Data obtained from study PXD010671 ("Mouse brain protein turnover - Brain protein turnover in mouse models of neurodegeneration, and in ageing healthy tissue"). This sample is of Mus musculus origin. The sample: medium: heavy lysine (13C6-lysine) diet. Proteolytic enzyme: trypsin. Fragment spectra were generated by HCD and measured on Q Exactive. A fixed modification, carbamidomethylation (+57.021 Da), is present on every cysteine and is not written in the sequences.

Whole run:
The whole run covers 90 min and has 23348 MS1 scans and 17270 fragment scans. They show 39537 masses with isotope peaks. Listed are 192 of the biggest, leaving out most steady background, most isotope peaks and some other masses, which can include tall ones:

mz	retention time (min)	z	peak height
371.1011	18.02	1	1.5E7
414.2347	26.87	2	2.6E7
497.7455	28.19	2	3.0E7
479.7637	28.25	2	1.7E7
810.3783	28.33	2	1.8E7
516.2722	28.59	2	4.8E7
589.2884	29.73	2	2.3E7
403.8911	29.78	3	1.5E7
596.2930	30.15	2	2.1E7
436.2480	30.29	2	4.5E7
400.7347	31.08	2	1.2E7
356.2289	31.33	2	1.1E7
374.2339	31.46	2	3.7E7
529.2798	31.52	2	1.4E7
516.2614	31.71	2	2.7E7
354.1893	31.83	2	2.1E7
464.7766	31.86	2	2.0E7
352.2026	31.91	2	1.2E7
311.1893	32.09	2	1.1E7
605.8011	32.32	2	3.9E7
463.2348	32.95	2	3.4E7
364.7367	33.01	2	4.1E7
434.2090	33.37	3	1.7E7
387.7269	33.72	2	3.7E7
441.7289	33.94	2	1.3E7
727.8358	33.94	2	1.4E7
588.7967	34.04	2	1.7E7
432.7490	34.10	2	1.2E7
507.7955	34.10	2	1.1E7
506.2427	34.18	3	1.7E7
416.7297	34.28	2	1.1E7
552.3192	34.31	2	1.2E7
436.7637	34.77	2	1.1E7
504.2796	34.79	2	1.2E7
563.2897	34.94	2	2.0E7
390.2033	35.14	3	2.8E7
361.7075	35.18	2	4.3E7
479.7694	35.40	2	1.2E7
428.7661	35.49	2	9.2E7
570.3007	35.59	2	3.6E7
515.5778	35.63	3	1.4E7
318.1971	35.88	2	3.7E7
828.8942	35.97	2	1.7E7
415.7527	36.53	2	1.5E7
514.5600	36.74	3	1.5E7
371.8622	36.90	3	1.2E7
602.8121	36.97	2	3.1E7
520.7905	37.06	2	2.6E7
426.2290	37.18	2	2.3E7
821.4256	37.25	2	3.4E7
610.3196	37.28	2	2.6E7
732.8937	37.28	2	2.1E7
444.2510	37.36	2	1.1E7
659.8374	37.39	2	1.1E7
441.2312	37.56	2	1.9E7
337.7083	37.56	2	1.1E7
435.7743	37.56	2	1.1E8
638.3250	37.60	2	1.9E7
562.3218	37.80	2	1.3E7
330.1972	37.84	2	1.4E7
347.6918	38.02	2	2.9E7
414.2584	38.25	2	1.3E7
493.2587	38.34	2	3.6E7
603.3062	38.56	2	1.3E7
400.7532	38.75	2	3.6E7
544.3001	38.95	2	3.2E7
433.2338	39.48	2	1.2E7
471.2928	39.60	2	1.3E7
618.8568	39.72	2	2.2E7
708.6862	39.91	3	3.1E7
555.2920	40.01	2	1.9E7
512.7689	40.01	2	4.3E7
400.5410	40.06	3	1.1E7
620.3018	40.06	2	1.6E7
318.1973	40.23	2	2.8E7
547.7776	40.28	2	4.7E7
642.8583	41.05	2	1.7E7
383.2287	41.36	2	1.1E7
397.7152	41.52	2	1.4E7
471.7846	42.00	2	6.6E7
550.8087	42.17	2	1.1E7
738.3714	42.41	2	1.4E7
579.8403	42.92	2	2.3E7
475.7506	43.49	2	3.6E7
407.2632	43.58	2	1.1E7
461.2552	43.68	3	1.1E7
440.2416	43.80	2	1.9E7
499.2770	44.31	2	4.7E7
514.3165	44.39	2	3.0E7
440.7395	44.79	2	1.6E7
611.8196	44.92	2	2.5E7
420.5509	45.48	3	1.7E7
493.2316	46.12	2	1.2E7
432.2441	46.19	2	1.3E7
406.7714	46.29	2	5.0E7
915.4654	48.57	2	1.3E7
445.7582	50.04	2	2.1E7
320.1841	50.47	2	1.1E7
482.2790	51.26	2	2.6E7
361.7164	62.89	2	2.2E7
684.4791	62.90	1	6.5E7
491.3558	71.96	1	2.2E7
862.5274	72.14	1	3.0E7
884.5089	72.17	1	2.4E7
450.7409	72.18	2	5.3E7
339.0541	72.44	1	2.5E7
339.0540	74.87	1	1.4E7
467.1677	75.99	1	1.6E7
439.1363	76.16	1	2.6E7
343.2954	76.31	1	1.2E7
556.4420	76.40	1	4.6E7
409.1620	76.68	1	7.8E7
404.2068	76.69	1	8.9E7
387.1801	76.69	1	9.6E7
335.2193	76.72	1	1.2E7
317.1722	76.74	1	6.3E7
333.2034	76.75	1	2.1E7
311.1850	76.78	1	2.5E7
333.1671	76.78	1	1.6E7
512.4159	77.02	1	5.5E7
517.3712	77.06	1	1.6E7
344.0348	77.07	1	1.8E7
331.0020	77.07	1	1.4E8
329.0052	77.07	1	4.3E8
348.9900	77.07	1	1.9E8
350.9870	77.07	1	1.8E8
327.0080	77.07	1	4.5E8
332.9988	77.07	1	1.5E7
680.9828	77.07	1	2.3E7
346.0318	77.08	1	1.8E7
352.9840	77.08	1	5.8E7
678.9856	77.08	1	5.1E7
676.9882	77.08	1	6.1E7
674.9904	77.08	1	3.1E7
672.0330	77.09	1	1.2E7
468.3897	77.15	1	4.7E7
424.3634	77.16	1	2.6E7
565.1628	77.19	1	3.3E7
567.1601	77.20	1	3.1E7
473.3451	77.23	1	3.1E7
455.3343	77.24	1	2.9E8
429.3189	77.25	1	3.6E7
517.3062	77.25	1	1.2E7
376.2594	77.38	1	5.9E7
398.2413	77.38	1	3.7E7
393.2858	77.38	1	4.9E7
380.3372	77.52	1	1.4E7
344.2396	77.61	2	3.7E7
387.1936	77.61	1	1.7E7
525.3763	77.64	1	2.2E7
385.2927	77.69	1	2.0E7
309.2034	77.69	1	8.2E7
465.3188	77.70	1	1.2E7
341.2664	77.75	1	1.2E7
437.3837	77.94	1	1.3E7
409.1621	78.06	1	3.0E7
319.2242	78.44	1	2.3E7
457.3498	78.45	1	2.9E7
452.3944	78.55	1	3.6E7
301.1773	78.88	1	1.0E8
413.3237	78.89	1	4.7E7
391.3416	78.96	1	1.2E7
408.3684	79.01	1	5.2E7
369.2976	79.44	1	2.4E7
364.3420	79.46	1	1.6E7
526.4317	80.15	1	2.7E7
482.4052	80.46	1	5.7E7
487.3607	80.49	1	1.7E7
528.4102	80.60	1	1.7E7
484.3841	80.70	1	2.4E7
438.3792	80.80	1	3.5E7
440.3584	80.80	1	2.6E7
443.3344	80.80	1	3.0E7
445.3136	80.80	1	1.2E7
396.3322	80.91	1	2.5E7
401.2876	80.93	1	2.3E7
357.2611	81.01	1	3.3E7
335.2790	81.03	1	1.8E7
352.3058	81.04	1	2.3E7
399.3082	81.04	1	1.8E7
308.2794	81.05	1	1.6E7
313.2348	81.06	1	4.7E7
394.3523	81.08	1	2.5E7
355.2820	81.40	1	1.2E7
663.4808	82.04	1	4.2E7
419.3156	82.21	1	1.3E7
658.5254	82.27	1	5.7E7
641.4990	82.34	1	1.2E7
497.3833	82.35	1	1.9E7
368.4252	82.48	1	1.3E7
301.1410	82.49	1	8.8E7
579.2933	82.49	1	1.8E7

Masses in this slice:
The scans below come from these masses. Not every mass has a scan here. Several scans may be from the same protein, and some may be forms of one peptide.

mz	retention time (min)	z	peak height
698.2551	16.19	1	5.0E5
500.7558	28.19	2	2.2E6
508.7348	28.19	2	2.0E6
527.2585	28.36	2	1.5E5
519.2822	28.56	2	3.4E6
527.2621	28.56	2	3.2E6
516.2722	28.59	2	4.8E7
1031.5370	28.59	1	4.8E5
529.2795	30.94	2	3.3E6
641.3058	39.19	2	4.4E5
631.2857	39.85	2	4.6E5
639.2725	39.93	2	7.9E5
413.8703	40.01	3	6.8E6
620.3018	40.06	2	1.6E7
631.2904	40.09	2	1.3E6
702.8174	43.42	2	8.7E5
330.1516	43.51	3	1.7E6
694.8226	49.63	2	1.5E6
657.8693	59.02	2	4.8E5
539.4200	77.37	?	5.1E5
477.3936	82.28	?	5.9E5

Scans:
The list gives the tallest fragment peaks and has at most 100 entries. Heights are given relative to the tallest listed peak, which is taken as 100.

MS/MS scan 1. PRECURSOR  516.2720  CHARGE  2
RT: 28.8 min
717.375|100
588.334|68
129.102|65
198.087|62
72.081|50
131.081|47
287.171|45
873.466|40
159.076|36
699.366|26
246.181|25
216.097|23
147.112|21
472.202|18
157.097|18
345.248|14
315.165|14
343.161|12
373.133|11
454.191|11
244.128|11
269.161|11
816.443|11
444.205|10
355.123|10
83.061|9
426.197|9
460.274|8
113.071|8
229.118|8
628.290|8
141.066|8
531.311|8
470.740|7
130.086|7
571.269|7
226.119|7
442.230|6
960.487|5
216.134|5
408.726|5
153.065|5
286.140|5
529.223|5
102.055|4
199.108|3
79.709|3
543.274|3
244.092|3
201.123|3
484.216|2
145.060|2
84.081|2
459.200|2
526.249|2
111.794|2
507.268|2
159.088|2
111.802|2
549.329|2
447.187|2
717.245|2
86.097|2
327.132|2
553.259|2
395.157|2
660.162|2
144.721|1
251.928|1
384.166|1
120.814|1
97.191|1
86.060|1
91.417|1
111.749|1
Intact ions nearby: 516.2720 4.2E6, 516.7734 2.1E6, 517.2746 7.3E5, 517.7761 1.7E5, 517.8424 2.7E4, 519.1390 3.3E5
Ion assignments: 72.081 immonium V | 84.081 immonium K-NH3 | 102.055 immonium E | 129.102 y(1)-H2O+ | 130.086 y(1)-NH3+ | 131.081 a(2)+ | 141.066 b(2)-H2O+ | 145.060 int SG | 147.112 y(1)+ | 157.097 int GV | 159.076 b(2)+ | 198.087 b(3)-H2O+ | 201.123 int VE-CO | 216.097 b(3)+ | 226.119 int SGV-H2O | 229.118 int VE | 244.092 int GAD | 244.128 int SGV | 246.181 y(2)+ | 286.140 int GVE | 287.171 a(4)+ | 315.165 b(4)+ | 343.161 int GVEG | 345.248 y(3)+ | 373.133 int EGAD | 408.726 y(8)++ | 426.197 b(5)-H2O+ | 444.205 b(5)+ | 460.274 y(4)+ | 507.268 precursor-H2O++ | 531.311 y(5)+ | 588.334 y(6)+ | 699.366 y(7)-H2O+ | 717.375 y(7)+ | 816.443 y(8)+ | 873.466 y(9)+ | 960.487 y(10)+
Leading candidate: ASGVEGADVVK - high, 99%
From: Hexokinase-1 (Hk1, P17710)

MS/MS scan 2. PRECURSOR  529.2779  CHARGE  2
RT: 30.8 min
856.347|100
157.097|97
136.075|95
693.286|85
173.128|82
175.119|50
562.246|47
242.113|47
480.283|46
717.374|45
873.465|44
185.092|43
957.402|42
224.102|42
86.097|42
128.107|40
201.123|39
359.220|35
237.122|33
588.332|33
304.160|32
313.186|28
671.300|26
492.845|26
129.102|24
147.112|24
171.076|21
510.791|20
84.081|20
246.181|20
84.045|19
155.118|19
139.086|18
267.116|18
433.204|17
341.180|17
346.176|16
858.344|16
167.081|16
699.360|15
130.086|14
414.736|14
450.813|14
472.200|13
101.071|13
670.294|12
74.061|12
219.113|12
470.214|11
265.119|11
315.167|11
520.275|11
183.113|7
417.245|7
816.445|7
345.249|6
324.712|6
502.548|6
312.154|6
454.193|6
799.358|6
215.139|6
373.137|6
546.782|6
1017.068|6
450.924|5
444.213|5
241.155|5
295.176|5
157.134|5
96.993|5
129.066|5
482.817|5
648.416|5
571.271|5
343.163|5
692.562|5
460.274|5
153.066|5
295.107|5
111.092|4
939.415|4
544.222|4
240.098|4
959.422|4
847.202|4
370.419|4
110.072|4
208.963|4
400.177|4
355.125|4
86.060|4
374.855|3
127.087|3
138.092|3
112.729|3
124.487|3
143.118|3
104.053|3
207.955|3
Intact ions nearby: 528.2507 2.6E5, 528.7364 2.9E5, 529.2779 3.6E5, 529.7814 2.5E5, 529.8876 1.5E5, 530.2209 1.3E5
Relative to scan 1, the neutral mass is about 26.01 Da heavier. Recurring here: scan 1's y(1)+, y(2)+, y(3)+, y(4)+, y(6)+, y(7)+, y(8)+ and y(9)+. Moved by the same mass: that scan's b(2)+ to 185.092, b(3)+ to 242.113, b(4)+ to 341.180.
Ion assignments: 84.045 immonium E-H2O | 84.081 immonium K-NH3 | 129.102 y(1)-H2O+ | 130.086 y(1)-NH3+ | 147.112 y(1)+ | 157.097 a(2)+ | 167.081 b(2)-H2O+ | 185.092 b(2)+ | 224.102 b(3)-H2O+ | 242.113 b(3)+ | 246.181 y(2)+ | 313.186 a(4)+ | 341.180 b(4)+ | 343.163 int GVEG | 345.249 y(3)+ | 373.137 int EGAD | 460.274 y(4)+ | 520.275 precursor-H2O++ | 588.332 y(6)+ | 699.360 y(7)-H2O+ | 717.374 y(7)+ | 816.445 y(8)+ | 873.465 y(9)+
Leading candidate: [Delta:H(2)C(2)]-ASGVEGADVVK - fairly high, 85% or another sequence or form - very low, 15%
From: Hexokinase-1 (Hk1, P17710)

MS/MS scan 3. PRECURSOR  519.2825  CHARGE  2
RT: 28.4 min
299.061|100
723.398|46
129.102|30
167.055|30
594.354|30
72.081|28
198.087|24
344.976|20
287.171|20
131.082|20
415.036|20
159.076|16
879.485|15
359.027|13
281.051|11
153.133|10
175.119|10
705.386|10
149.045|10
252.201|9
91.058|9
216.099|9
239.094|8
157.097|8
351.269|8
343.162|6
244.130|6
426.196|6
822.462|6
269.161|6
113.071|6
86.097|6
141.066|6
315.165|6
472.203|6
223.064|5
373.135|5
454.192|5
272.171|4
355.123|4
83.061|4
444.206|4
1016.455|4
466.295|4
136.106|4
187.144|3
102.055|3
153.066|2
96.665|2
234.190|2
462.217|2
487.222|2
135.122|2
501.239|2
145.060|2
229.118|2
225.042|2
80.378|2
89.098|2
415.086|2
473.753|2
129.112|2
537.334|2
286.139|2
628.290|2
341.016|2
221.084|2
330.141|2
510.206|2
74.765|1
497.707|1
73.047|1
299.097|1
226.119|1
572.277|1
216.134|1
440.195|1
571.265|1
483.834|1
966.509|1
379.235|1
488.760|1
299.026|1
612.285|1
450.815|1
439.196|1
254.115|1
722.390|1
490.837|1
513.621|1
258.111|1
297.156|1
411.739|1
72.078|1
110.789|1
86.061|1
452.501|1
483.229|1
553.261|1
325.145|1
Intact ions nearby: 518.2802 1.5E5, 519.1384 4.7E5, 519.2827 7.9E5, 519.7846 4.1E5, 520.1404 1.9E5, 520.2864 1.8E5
Against scan 1, the neutral mass is about 6.02 Da heavier. The peaks in common include scan 1's b(2)+, b(3)+, b(4)+ and b(5)+. Moved by the same mass: scan 1's y(1)+ to 153.133, y(2)+ to 252.201, y(3)+ to 351.269, y(4)+ to 466.295, y(5)+ to 537.334.
Ion assignments: 72.081 immonium V | 102.055 immonium E | 131.082 a(2)+ | 135.122 y(1)-H2O+ | 136.106 y(1)-NH3+ | 141.066 b(2)-H2O+ | 153.133 y(1)+ | 159.076 b(2)+ | 198.087 b(3)-H2O+ | 216.099 b(3)+ | 226.119 int SGV-H2O | 234.190 y(2)-H2O+ | 244.130 int SGV | 252.201 y(2)+ | 286.139 int GVE | 287.171 a(4)+ | 297.156 b(4)-H2O+ | 315.165 b(4)+ | 343.162 int GVEG | 351.269 y(3)+ | 373.135 int EGAD | 411.739 y(8)++ | 426.196 b(5)-H2O+ | 444.206 b(5)+ | 466.295 y(4)+ | 537.334 y(5)+ | 594.354 y(6)+ | 705.386 y(7)-H2O+ | 723.398 y(7)+ | 822.462 y(8)+ | 879.485 y(9)+ | 966.509 y(10)+
Leading candidate: ASGVEGADVVK[Label:13C(6)] - high, 99%
From: Hexokinase-1 (Hk1, P17710)

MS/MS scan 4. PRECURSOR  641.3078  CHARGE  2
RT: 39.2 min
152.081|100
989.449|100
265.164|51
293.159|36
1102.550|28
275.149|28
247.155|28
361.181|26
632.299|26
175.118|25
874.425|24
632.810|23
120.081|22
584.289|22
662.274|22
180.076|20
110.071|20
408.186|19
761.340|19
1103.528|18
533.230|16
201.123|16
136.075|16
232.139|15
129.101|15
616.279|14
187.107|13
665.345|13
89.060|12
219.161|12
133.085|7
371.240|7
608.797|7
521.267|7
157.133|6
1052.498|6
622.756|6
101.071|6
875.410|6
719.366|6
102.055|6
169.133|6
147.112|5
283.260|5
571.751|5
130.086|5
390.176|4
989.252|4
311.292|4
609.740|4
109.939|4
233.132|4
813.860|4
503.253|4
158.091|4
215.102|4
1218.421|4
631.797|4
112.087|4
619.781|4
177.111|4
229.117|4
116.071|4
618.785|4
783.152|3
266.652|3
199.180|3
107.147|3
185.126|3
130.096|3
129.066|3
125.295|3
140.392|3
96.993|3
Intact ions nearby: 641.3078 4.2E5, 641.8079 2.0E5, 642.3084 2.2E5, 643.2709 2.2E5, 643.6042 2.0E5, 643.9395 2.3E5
Ion assignments: 102.055 immonium E | 110.071 immonium H | 112.087 immonium R-NH3 | 152.081 a(1)+ | 158.091 y(1)-NH3+ | 175.118 y(1)+ | 180.076 b(1)+ | 201.123 int ID-CO | 229.117 int ID | 232.139 y(2)+ | 265.164 a(2)+ | 275.149 b(2)-H2O+ | 293.159 b(2)+ | 361.181 y(3)+ | 390.176 b(3)-H2O+ | 408.186 b(3)+ | 503.253 b(4)-H2O+ | 521.267 b(4)+ | 533.230 y(5)+ | 632.299 precursor-H2O++ | 662.274 y(6)+ | 761.340 y(7)+ | 874.425 y(8)+ | 989.449 y(9)+
Leading candidate: [Acetyl]-HIDLVEGDEGR - fairly high, 85% or another sequence or form - very low, 15%
From: Hexokinase-1 (Hk1, P17710)

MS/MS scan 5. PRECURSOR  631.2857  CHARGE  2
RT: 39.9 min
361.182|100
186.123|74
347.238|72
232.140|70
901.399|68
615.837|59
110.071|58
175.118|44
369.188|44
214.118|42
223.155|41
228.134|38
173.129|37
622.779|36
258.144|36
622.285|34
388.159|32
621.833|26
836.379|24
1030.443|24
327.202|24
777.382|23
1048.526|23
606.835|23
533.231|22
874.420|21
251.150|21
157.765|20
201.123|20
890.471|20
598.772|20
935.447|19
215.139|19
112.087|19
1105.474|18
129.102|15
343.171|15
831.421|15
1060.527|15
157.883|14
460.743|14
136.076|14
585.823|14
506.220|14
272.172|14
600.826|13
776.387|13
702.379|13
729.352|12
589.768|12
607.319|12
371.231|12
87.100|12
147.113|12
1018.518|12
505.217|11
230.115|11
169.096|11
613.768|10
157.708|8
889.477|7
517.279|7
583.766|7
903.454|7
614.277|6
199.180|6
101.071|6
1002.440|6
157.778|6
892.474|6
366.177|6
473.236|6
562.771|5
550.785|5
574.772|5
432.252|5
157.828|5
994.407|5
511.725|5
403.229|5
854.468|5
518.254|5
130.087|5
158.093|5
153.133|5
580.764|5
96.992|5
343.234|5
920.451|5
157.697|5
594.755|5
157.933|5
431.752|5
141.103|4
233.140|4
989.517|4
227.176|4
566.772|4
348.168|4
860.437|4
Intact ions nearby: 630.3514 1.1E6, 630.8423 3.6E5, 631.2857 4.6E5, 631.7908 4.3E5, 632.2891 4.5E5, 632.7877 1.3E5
Against scan 4, the neutral mass is about 20.04 Da lighter. The peaks in common include that scan's y(1)+, y(2)+, y(3)+ and y(5)+.
Ion assignments: 110.071 immonium H | 112.087 immonium R-NH3 | 158.093 y(1)-NH3+ | 175.118 y(1)+ | 223.155 a(2)+ | 232.140 y(2)+ | 233.140 b(2)-H2O+ | 251.150 b(2)+ | 343.171 y(3)-H2O+ | 348.168 b(3)-H2O+ | 361.182 y(3)+ | 366.177 b(3)+ | 506.220 y(9)++ | 533.231 y(5)+ | 622.285 precursor-H2O++ | 622.779 precursor-NH3++ | 729.352 b(6)+ | 901.399 b(8)+ | 994.407 y(9)-NH3+ | 1030.443 b(9)+
Leading candidate: HIDLVEGDEGR, carrying a sodium ion in place of a proton (+21.982 Da) at an undetermined site - fairly high, 90%
From: Hexokinase-1 (Hk1, P17710)

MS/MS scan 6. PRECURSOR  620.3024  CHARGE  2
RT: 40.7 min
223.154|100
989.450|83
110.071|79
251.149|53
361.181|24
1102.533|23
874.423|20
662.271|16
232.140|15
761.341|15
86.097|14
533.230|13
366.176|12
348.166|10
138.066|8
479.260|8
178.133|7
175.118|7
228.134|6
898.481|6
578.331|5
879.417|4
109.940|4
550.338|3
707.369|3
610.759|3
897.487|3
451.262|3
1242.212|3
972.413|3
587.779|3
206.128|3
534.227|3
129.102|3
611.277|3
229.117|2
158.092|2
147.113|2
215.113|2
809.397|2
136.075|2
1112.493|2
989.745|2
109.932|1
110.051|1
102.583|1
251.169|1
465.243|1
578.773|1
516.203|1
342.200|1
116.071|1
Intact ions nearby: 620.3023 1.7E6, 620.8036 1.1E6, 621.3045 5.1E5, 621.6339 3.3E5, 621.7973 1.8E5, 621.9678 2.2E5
Relative to scan 5, this peptide measures about 21.97 Da lighter. The peaks in common include scan 5's b(2)+, b(3)+, y(1)+, y(2)+, y(3)+ and y(5)+. Moved by the same mass: that scan's b(6)+ to 707.369, b(8)+ to 879.417.
Ion assignments: 86.097 immonium L/I | 110.071 immonium H | 158.092 y(1)-NH3+ | 175.118 y(1)+ | 215.113 y(2)-NH3+ | 223.154 a(2)+ | 229.117 int ID | 232.140 y(2)+ | 251.149 b(2)+ | 342.200 int IDL | 348.166 b(3)-H2O+ | 361.181 y(3)+ | 366.176 b(3)+ | 451.262 a(4)+ | 479.260 b(4)+ | 516.203 y(5)-NH3+ | 533.230 y(5)+ | 578.331 b(5)+ | 662.271 y(6)+ | 707.369 b(6)+ | 761.341 y(7)+ | 874.423 y(8)+ | 879.417 b(8)+ | 989.450 y(9)+ | 1102.533 y(10)+
Leading candidate: HIDLVEGDEGR - high, 99%
From: Hexokinase-1 (Hk1, P17710)

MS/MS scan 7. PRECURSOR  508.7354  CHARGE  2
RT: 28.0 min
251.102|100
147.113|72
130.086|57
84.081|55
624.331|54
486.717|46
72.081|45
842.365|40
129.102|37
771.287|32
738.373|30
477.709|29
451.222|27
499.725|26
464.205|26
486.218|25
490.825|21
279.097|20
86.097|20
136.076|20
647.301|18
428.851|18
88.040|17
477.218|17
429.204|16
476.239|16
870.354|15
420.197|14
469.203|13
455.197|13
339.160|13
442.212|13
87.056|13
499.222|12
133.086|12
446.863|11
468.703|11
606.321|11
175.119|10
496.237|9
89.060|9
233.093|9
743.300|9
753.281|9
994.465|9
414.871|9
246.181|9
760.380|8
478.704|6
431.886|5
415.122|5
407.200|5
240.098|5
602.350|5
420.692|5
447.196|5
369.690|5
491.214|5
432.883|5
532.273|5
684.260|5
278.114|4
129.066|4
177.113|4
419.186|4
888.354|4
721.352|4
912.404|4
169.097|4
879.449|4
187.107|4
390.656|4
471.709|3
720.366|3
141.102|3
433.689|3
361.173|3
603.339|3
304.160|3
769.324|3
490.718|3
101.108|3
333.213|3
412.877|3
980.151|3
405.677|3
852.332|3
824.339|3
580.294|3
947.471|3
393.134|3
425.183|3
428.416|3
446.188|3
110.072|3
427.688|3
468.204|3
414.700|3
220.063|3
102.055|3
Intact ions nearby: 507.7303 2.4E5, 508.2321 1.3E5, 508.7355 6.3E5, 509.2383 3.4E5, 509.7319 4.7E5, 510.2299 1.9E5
Ion assignments: none made
Leading candidate: none found

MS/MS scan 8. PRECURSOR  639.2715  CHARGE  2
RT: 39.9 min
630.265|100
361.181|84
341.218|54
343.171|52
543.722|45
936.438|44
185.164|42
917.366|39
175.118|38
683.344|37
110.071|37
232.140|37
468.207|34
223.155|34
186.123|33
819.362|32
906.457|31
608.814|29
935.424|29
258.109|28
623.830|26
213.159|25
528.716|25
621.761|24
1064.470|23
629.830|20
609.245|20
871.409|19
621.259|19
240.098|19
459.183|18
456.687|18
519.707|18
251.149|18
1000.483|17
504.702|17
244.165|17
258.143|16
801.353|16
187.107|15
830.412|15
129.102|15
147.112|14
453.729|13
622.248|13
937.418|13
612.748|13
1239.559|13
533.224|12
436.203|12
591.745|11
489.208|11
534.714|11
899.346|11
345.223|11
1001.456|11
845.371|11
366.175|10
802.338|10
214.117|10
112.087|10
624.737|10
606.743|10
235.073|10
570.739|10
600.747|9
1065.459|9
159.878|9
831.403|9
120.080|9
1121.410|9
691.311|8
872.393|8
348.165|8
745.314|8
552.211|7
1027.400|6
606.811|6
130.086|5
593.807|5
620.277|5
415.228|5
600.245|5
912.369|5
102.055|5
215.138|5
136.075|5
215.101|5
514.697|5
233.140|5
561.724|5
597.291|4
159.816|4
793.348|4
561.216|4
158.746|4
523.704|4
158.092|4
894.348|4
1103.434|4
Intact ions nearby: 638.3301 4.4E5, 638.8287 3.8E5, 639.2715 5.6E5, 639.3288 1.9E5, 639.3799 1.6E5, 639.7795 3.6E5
Compared with scan 6, this peptide measures about 37.94 Da heavier. Shared peaks include scan 6's b(2)+, b(3)+, y(1)+, y(2)+, y(3)+ and y(5)+. Shifted by that mass: that scan's b(6)+ to 745.314, b(8)+ to 917.366, y(8)+ to 912.369, y(9)+ to 1027.400.
Ion assignments: 102.055 immonium E | 110.071 immonium H | 112.087 immonium R-NH3 | 158.092 y(1)-NH3+ | 175.118 y(1)+ | 223.155 a(2)+ | 232.140 y(2)+ | 233.140 b(2)-H2O+ | 251.149 b(2)+ | 258.109 y(5)-H2O++ | 343.171 y(3)-H2O+ | 348.165 b(3)-H2O+ | 361.181 y(3)+ | 366.175 b(3)+ | 456.687 y(8)++ | 459.183 b(8)++ | 514.697 b(9)-H2O++ | 523.704 b(9)++ | 533.224 y(5)+ | 552.211 b(10)++ | 570.739 y(10)++ | 630.265 precursor-H2O++ | 745.314 b(6)+ | 802.338 b(7)+ | 894.348 y(8)-H2O+ | 899.346 b(8)-H2O+ | 912.369 y(8)+ | 917.366 b(8)+ | 1027.400 y(9)+ | 1103.434 b(10)+
Leading candidate: HIDLVEGDEGR + a calcium ion in place of two protons (+37.947 Da) (site open) - fairly high, 90%
From: Hexokinase-1 (Hk1, P17710)

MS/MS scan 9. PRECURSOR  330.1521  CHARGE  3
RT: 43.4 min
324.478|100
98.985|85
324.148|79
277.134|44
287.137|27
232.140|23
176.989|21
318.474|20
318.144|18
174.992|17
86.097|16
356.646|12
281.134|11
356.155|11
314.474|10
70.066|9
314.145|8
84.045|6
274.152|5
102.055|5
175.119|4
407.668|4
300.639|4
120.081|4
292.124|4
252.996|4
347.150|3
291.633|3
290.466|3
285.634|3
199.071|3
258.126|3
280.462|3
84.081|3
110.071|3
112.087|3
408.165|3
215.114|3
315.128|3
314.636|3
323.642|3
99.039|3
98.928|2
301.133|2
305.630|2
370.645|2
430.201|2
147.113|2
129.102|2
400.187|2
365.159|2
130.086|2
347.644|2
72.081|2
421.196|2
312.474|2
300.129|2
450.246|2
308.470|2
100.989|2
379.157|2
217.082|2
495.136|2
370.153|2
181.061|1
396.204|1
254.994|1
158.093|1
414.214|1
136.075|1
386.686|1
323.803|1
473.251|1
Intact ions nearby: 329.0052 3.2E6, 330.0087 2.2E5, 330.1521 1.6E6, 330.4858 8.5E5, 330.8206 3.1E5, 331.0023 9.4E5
Ion assignments: none made
Leading candidate: none found

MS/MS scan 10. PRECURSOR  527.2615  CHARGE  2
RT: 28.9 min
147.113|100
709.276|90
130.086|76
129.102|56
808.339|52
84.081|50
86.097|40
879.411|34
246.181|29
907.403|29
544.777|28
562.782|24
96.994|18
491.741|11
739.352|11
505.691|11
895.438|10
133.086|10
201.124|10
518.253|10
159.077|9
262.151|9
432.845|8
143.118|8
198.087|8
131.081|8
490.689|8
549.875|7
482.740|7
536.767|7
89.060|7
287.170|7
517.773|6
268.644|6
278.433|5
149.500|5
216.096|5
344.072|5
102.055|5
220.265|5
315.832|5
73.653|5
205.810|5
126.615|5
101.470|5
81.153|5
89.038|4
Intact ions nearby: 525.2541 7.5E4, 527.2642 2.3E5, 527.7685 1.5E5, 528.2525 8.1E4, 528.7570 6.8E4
Compared with scan 1, this peptide measures about 21.98 Da heavier. The peaks in common include scan 1's b(2)+, b(3)+, y(1)+ and y(2)+. Shifted by that mass: scan 1's y(7)+ to 739.352, y(9)+ to 895.438.
Ion assignments: 84.081 immonium K-NH3 | 129.102 y(1)-H2O+ | 130.086 y(1)-NH3+ | 131.081 a(2)+ | 147.113 y(1)+ | 159.077 b(2)+ | 198.087 b(3)-H2O+ | 216.096 b(3)+ | 246.181 y(2)+ | 482.740 y(10)-H2O++ | 491.741 y(10)++ | 518.253 precursor-H2O++ | 709.276 b(8)+ | 739.352 y(7)+ | 808.339 b(9)+ | 879.411 a(10)+ | 895.438 y(9)+ | 907.403 b(10)+
Leading candidate: ASGVEGADVVK plus a sodium ion in place of a proton (+21.982 Da), site not determined - fairly high, 90%
From: Hexokinase-1 (Hk1, P17710)

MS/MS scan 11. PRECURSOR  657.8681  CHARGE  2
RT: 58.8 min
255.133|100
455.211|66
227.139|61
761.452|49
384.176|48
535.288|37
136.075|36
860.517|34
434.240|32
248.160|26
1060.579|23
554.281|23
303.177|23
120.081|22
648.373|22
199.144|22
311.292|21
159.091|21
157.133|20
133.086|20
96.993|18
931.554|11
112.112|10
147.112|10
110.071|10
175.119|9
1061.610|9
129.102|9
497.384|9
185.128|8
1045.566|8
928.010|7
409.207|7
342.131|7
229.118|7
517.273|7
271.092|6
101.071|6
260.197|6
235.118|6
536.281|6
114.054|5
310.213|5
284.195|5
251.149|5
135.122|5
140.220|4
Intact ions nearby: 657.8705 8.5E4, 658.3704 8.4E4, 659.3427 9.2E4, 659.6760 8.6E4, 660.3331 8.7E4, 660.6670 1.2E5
Ion assignments: 112.112 a(1)+ | 129.102 y(1)-H2O+ | 147.112 y(1)+ | 159.091 immonium W | 227.139 a(2)+ | 248.160 y(2)+ | 255.133 b(2)+ | 284.195 int AVL | 384.176 b(3)+ | 434.240 y(3)+ | 455.211 b(4)+ | 517.273 y(4)-H2O+ | 535.288 y(4)+ | 554.281 b(5)+ | 648.373 y(5)+ | 761.452 y(6)+ | 860.517 y(7)+ | 931.554 y(8)+
Leading candidate: [Delta:H(2)C(2)]-IDEAVLITWTK - fairly high, 90%
From: Hexokinase-1 (Hk1, P17710)

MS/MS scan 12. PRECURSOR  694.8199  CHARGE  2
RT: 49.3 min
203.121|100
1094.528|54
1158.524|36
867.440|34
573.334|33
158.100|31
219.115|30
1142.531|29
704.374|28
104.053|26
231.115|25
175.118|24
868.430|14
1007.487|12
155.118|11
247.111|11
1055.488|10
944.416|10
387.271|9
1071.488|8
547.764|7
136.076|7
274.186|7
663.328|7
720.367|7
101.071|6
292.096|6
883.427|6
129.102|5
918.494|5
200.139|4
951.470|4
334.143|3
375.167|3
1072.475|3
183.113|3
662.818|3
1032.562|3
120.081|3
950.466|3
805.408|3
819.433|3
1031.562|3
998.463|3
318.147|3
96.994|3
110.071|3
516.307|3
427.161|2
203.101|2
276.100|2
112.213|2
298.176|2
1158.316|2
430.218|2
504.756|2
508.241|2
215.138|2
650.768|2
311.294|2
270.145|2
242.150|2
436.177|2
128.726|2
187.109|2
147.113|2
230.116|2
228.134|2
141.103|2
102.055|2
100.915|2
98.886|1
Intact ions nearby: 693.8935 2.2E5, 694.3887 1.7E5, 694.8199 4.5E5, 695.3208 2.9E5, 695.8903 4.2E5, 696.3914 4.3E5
Ion assignments: 102.055 immonium E | 104.053 immonium M | 136.076 immonium Y | 175.118 y(1)+ | 187.109 int VS | 203.121 a(2)+ | 231.115 b(2)+ | 274.186 y(2)+ | 292.096 int SGM[Oxidation] | 318.147 b(3)+ | 375.167 b(4)+ | 387.271 y(3)+ | 516.307 y(4)+ | 573.334 y(5)+ | 662.818 precursor-CH4SO++ | 704.374 y(6)+ | 867.440 y(7)+ | 950.466 y(8)-CH4SO+ | 1071.488 y(9)+ | 1094.528 y(10)-CH4SO+ | 1158.524 y(10)+
Leading candidate: MVSGM[Oxidation]YMGELVR - fairly high, 95%
From: Hexokinase-1 (Hk1, P17710)

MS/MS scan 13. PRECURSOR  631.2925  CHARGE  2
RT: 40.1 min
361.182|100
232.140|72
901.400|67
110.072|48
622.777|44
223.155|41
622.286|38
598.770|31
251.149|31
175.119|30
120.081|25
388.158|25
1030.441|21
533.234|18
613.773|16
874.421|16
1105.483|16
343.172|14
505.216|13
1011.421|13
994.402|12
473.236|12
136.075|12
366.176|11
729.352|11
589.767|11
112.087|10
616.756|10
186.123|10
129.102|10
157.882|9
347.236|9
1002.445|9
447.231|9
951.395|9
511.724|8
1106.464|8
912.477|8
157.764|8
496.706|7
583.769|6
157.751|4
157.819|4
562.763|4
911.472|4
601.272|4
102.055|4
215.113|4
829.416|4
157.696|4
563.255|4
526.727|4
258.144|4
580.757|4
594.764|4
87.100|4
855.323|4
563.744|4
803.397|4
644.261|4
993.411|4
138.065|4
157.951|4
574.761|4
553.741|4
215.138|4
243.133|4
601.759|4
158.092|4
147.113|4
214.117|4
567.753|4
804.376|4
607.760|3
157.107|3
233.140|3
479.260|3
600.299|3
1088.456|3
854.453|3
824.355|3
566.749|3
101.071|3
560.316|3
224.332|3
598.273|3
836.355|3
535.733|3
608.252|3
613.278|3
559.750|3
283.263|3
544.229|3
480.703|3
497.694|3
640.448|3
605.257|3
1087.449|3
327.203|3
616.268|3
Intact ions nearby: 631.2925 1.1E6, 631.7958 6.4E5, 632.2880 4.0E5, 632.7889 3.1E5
The same precursor as scan 5 and at about the same time. A modification may sit on another residue here, which would move the fragments between the two sites. The peaks in common include that scan's b(2)+, b(6)+, b(8)+, b(9)+, y(1)+, y(2)+, y(3)+ and y(5)+.
Ion assignments: 102.055 immonium E | 110.072 immonium H | 112.087 immonium R-NH3 | 157.107 y(1)-H2O+ | 158.092 y(1)-NH3+ | 175.119 y(1)+ | 215.113 y(2)-NH3+ | 223.155 a(2)+ | 232.140 y(2)+ | 233.140 b(2)-H2O+ | 251.149 b(2)+ | 343.172 y(3)-H2O+ | 361.182 y(3)+ | 388.158 b(3)+ | 533.234 y(5)+ | 562.763 y(10)++ | 622.286 precursor-H2O++ | 622.777 precursor-NH3++ | 644.261 y(6)-H2O+ | 729.352 b(6)+ | 874.421 y(8)+ | 901.400 b(8)+ | 994.402 y(9)-NH3+ | 1002.445 a(9)+ | 1030.441 b(9)+
Leading candidate: HIDLVEGDEGR with a sodium ion in place of a proton (+21.982 Da); the site is not settled - fairly high, 90%
From: Hexokinase-1 (Hk1, P17710)

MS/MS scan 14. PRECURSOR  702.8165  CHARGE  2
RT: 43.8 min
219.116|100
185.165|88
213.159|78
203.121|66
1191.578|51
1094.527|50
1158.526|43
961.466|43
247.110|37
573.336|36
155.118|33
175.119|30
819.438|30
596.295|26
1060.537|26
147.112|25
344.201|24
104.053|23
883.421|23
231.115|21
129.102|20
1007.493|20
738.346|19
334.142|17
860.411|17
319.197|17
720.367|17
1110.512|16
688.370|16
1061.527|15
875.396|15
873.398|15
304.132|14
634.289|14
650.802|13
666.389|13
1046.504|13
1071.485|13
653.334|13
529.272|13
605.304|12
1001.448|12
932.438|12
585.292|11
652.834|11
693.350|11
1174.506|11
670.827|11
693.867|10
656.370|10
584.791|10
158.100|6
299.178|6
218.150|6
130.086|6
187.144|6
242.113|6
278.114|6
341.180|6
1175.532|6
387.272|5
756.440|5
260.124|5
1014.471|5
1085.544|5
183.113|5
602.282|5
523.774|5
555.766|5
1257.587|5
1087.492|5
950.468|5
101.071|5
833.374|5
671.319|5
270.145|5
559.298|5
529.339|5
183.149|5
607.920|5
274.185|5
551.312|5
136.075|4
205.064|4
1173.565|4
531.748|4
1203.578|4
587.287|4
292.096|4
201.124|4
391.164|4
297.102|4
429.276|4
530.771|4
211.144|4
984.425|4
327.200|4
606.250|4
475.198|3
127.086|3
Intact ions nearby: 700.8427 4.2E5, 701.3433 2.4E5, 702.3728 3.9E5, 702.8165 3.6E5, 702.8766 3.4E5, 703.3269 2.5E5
Compared with scan 12, this peptide measures about 15.99 Da heavier. The peaks in common include scan 12's y(1)+, y(2)+, y(3)+, y(5)+, y(9)+ and y(10)+. Moved by the same mass: that scan's b(2)+ to 247.110, b(3)+ to 334.142, b(4)+ to 391.164, y(6)+ to 720.367, y(7)+ to 883.421.
Ion assignments: 104.053 immonium M | 136.075 immonium Y | 175.119 y(1)+ | 183.113 b(2)-CH4SO+ | 219.116 a(2)+ | 247.110 b(2)+ | 270.145 b(3)-CH4SO+ | 274.185 y(2)+ | 334.142 b(3)+ | 387.272 y(3)+ | 391.164 b(4)+ | 573.336 y(5)+ | 656.370 y(6)-CH4SO+ | 720.367 y(6)+ | 819.438 y(7)-CH4SO+ | 883.421 y(7)+ | 950.468 y(8)-CH4SO+ | 1007.493 y(9)-CH4SO+ | 1014.471 y(8)+ | 1071.485 y(9)+ | 1094.527 y(10)-CH4SO+ | 1158.526 y(10)+ | 1257.587 y(11)+
Leading candidate: M[Oxidation]VSGMYM[Oxidation]GELVR - high, 99%
From: Hexokinase-1 (Hk1, P17710)

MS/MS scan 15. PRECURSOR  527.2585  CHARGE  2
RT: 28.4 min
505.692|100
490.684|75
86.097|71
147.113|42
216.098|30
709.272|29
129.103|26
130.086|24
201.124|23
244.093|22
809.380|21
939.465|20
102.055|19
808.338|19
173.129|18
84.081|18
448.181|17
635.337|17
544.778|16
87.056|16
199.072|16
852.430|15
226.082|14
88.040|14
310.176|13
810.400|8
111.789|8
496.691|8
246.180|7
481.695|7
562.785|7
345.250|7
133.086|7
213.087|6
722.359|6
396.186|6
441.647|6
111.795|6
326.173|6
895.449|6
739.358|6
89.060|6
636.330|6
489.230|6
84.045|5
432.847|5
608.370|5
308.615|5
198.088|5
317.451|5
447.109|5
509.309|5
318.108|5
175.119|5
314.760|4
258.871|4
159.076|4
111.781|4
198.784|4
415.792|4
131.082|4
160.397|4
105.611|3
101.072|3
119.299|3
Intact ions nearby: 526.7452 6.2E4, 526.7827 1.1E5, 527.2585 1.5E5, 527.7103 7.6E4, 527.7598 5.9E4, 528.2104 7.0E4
Same precursor as scan 10. Recurring here: scan 10's b(2)+, b(3)+, b(8)+, b(9)+, y(1)+, y(2)+, y(7)+ and y(9)+.
Ion assignments: 84.081 immonium K-NH3 | 88.040 immonium D | 129.103 y(1)-H2O+ | 130.086 y(1)-NH3+ | 131.082 a(2)+ | 147.113 y(1)+ | 159.076 b(2)+ | 198.088 b(3)-H2O+ | 216.098 b(3)+ | 244.093 int GAD | 246.180 y(2)+ | 345.250 y(3)+ | 448.181 b(5)-H2O+ | 709.272 b(8)+ | 739.358 y(7)+ | 808.338 b(9)+ | 895.449 y(9)+
Leading candidate: ASGVEGADVVK and a sodium ion in place of a proton (+21.982 Da), position not fixed by the fragments - fairly high, 90%
From: Hexokinase-1 (Hk1, P17710)

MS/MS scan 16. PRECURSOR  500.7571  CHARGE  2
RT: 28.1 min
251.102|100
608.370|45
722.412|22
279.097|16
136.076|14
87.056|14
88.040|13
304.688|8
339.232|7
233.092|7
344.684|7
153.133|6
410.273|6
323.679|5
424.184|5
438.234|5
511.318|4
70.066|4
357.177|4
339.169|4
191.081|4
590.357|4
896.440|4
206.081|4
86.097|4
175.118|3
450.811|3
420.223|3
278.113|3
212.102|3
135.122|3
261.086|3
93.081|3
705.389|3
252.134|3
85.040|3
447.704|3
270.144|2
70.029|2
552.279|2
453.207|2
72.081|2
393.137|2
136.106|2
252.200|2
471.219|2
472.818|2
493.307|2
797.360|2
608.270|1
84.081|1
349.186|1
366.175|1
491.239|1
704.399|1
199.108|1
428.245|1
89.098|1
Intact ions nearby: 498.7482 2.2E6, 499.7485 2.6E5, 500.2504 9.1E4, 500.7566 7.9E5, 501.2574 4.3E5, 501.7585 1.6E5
Ion assignments: 70.066 immonium P | 72.081 immonium V | 87.056 immonium N | 88.040 a(1)+ | 135.122 y(1)-H2O+ | 136.076 immonium Y | 136.106 y(1)-NH3+ | 153.133 y(1)+ | 199.108 int PT | 212.102 int NP | 251.102 a(2)+ | 252.134 int PTA-H2O | 252.200 y(2)+ | 261.086 b(2)-H2O+ | 270.144 int PTA | 278.113 int YN | 279.097 b(2)+ | 304.688 y(6)++ | 339.232 y(3)+ | 357.177 int PTAS | 393.137 b(3)+ | 410.273 y(4)+ | 493.307 y(5)-H2O+ | 511.318 y(5)+ | 590.357 y(6)-H2O+ | 608.370 y(6)+ | 704.399 y(7)-H2O+ | 705.389 y(7)-NH3+ | 722.412 y(7)+
Leading candidate: DYNPTASVK[Label:13C(6)] - high, 99%
From: Hexokinase-1 (Hk1, P17710)

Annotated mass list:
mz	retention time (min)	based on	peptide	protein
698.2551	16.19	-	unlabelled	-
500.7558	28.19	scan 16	DYNPTASVK[Label:13C(6)]	Hk1
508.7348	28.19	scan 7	unlabelled	-
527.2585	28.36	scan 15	ASGVEGADVVK with a sodium ion in place of a proton (+21.982 Da); the site is not settled	Hk1
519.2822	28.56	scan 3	ASGVEGADVVK[Label:13C(6)]	Hk1
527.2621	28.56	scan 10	ASGVEGADVVK + a sodium ion in place of a proton (+21.982 Da) (site open)	Hk1
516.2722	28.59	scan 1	ASGVEGADVVK	Hk1
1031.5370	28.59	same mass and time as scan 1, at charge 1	ASGVEGADVVK	Hk1
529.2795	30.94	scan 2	[Delta:H(2)C(2)]-ASGVEGADVVK	Hk1
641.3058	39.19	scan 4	[Acetyl]-HIDLVEGDEGR	Hk1
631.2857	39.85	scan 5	HIDLVEGDEGR with a sodium ion in place of a proton (+21.982 Da); the site is not settled	Hk1
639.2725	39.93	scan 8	HIDLVEGDEGR, carrying a calcium ion in place of two protons (+37.947 Da) at an undetermined site	Hk1
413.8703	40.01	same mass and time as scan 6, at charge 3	HIDLVEGDEGR	Hk1
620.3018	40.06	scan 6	HIDLVEGDEGR	Hk1
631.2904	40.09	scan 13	HIDLVEGDEGR + a sodium ion in place of a proton (+21.982 Da) (site open)	Hk1
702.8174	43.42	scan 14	M[Oxidation]VSGMYM[Oxidation]GELVR	Hk1
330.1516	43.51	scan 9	unlabelled	-
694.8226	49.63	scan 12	MVSGM[Oxidation]YMGELVR	Hk1
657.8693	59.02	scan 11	[Delta:H(2)C(2)]-IDEAVLITWTK	Hk1
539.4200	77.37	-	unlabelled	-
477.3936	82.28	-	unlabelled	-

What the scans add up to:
- Scans 1, 2, 3, 4, 5, 6, 8, 10, 11, 12, 13, 14, 15 and 16: 5 peptides of Hexokinase-1 (Hk1, P17710). These scans cover residues 110-118, 219-229, 233-243, 300-310 and 352-363 of its 974 residues.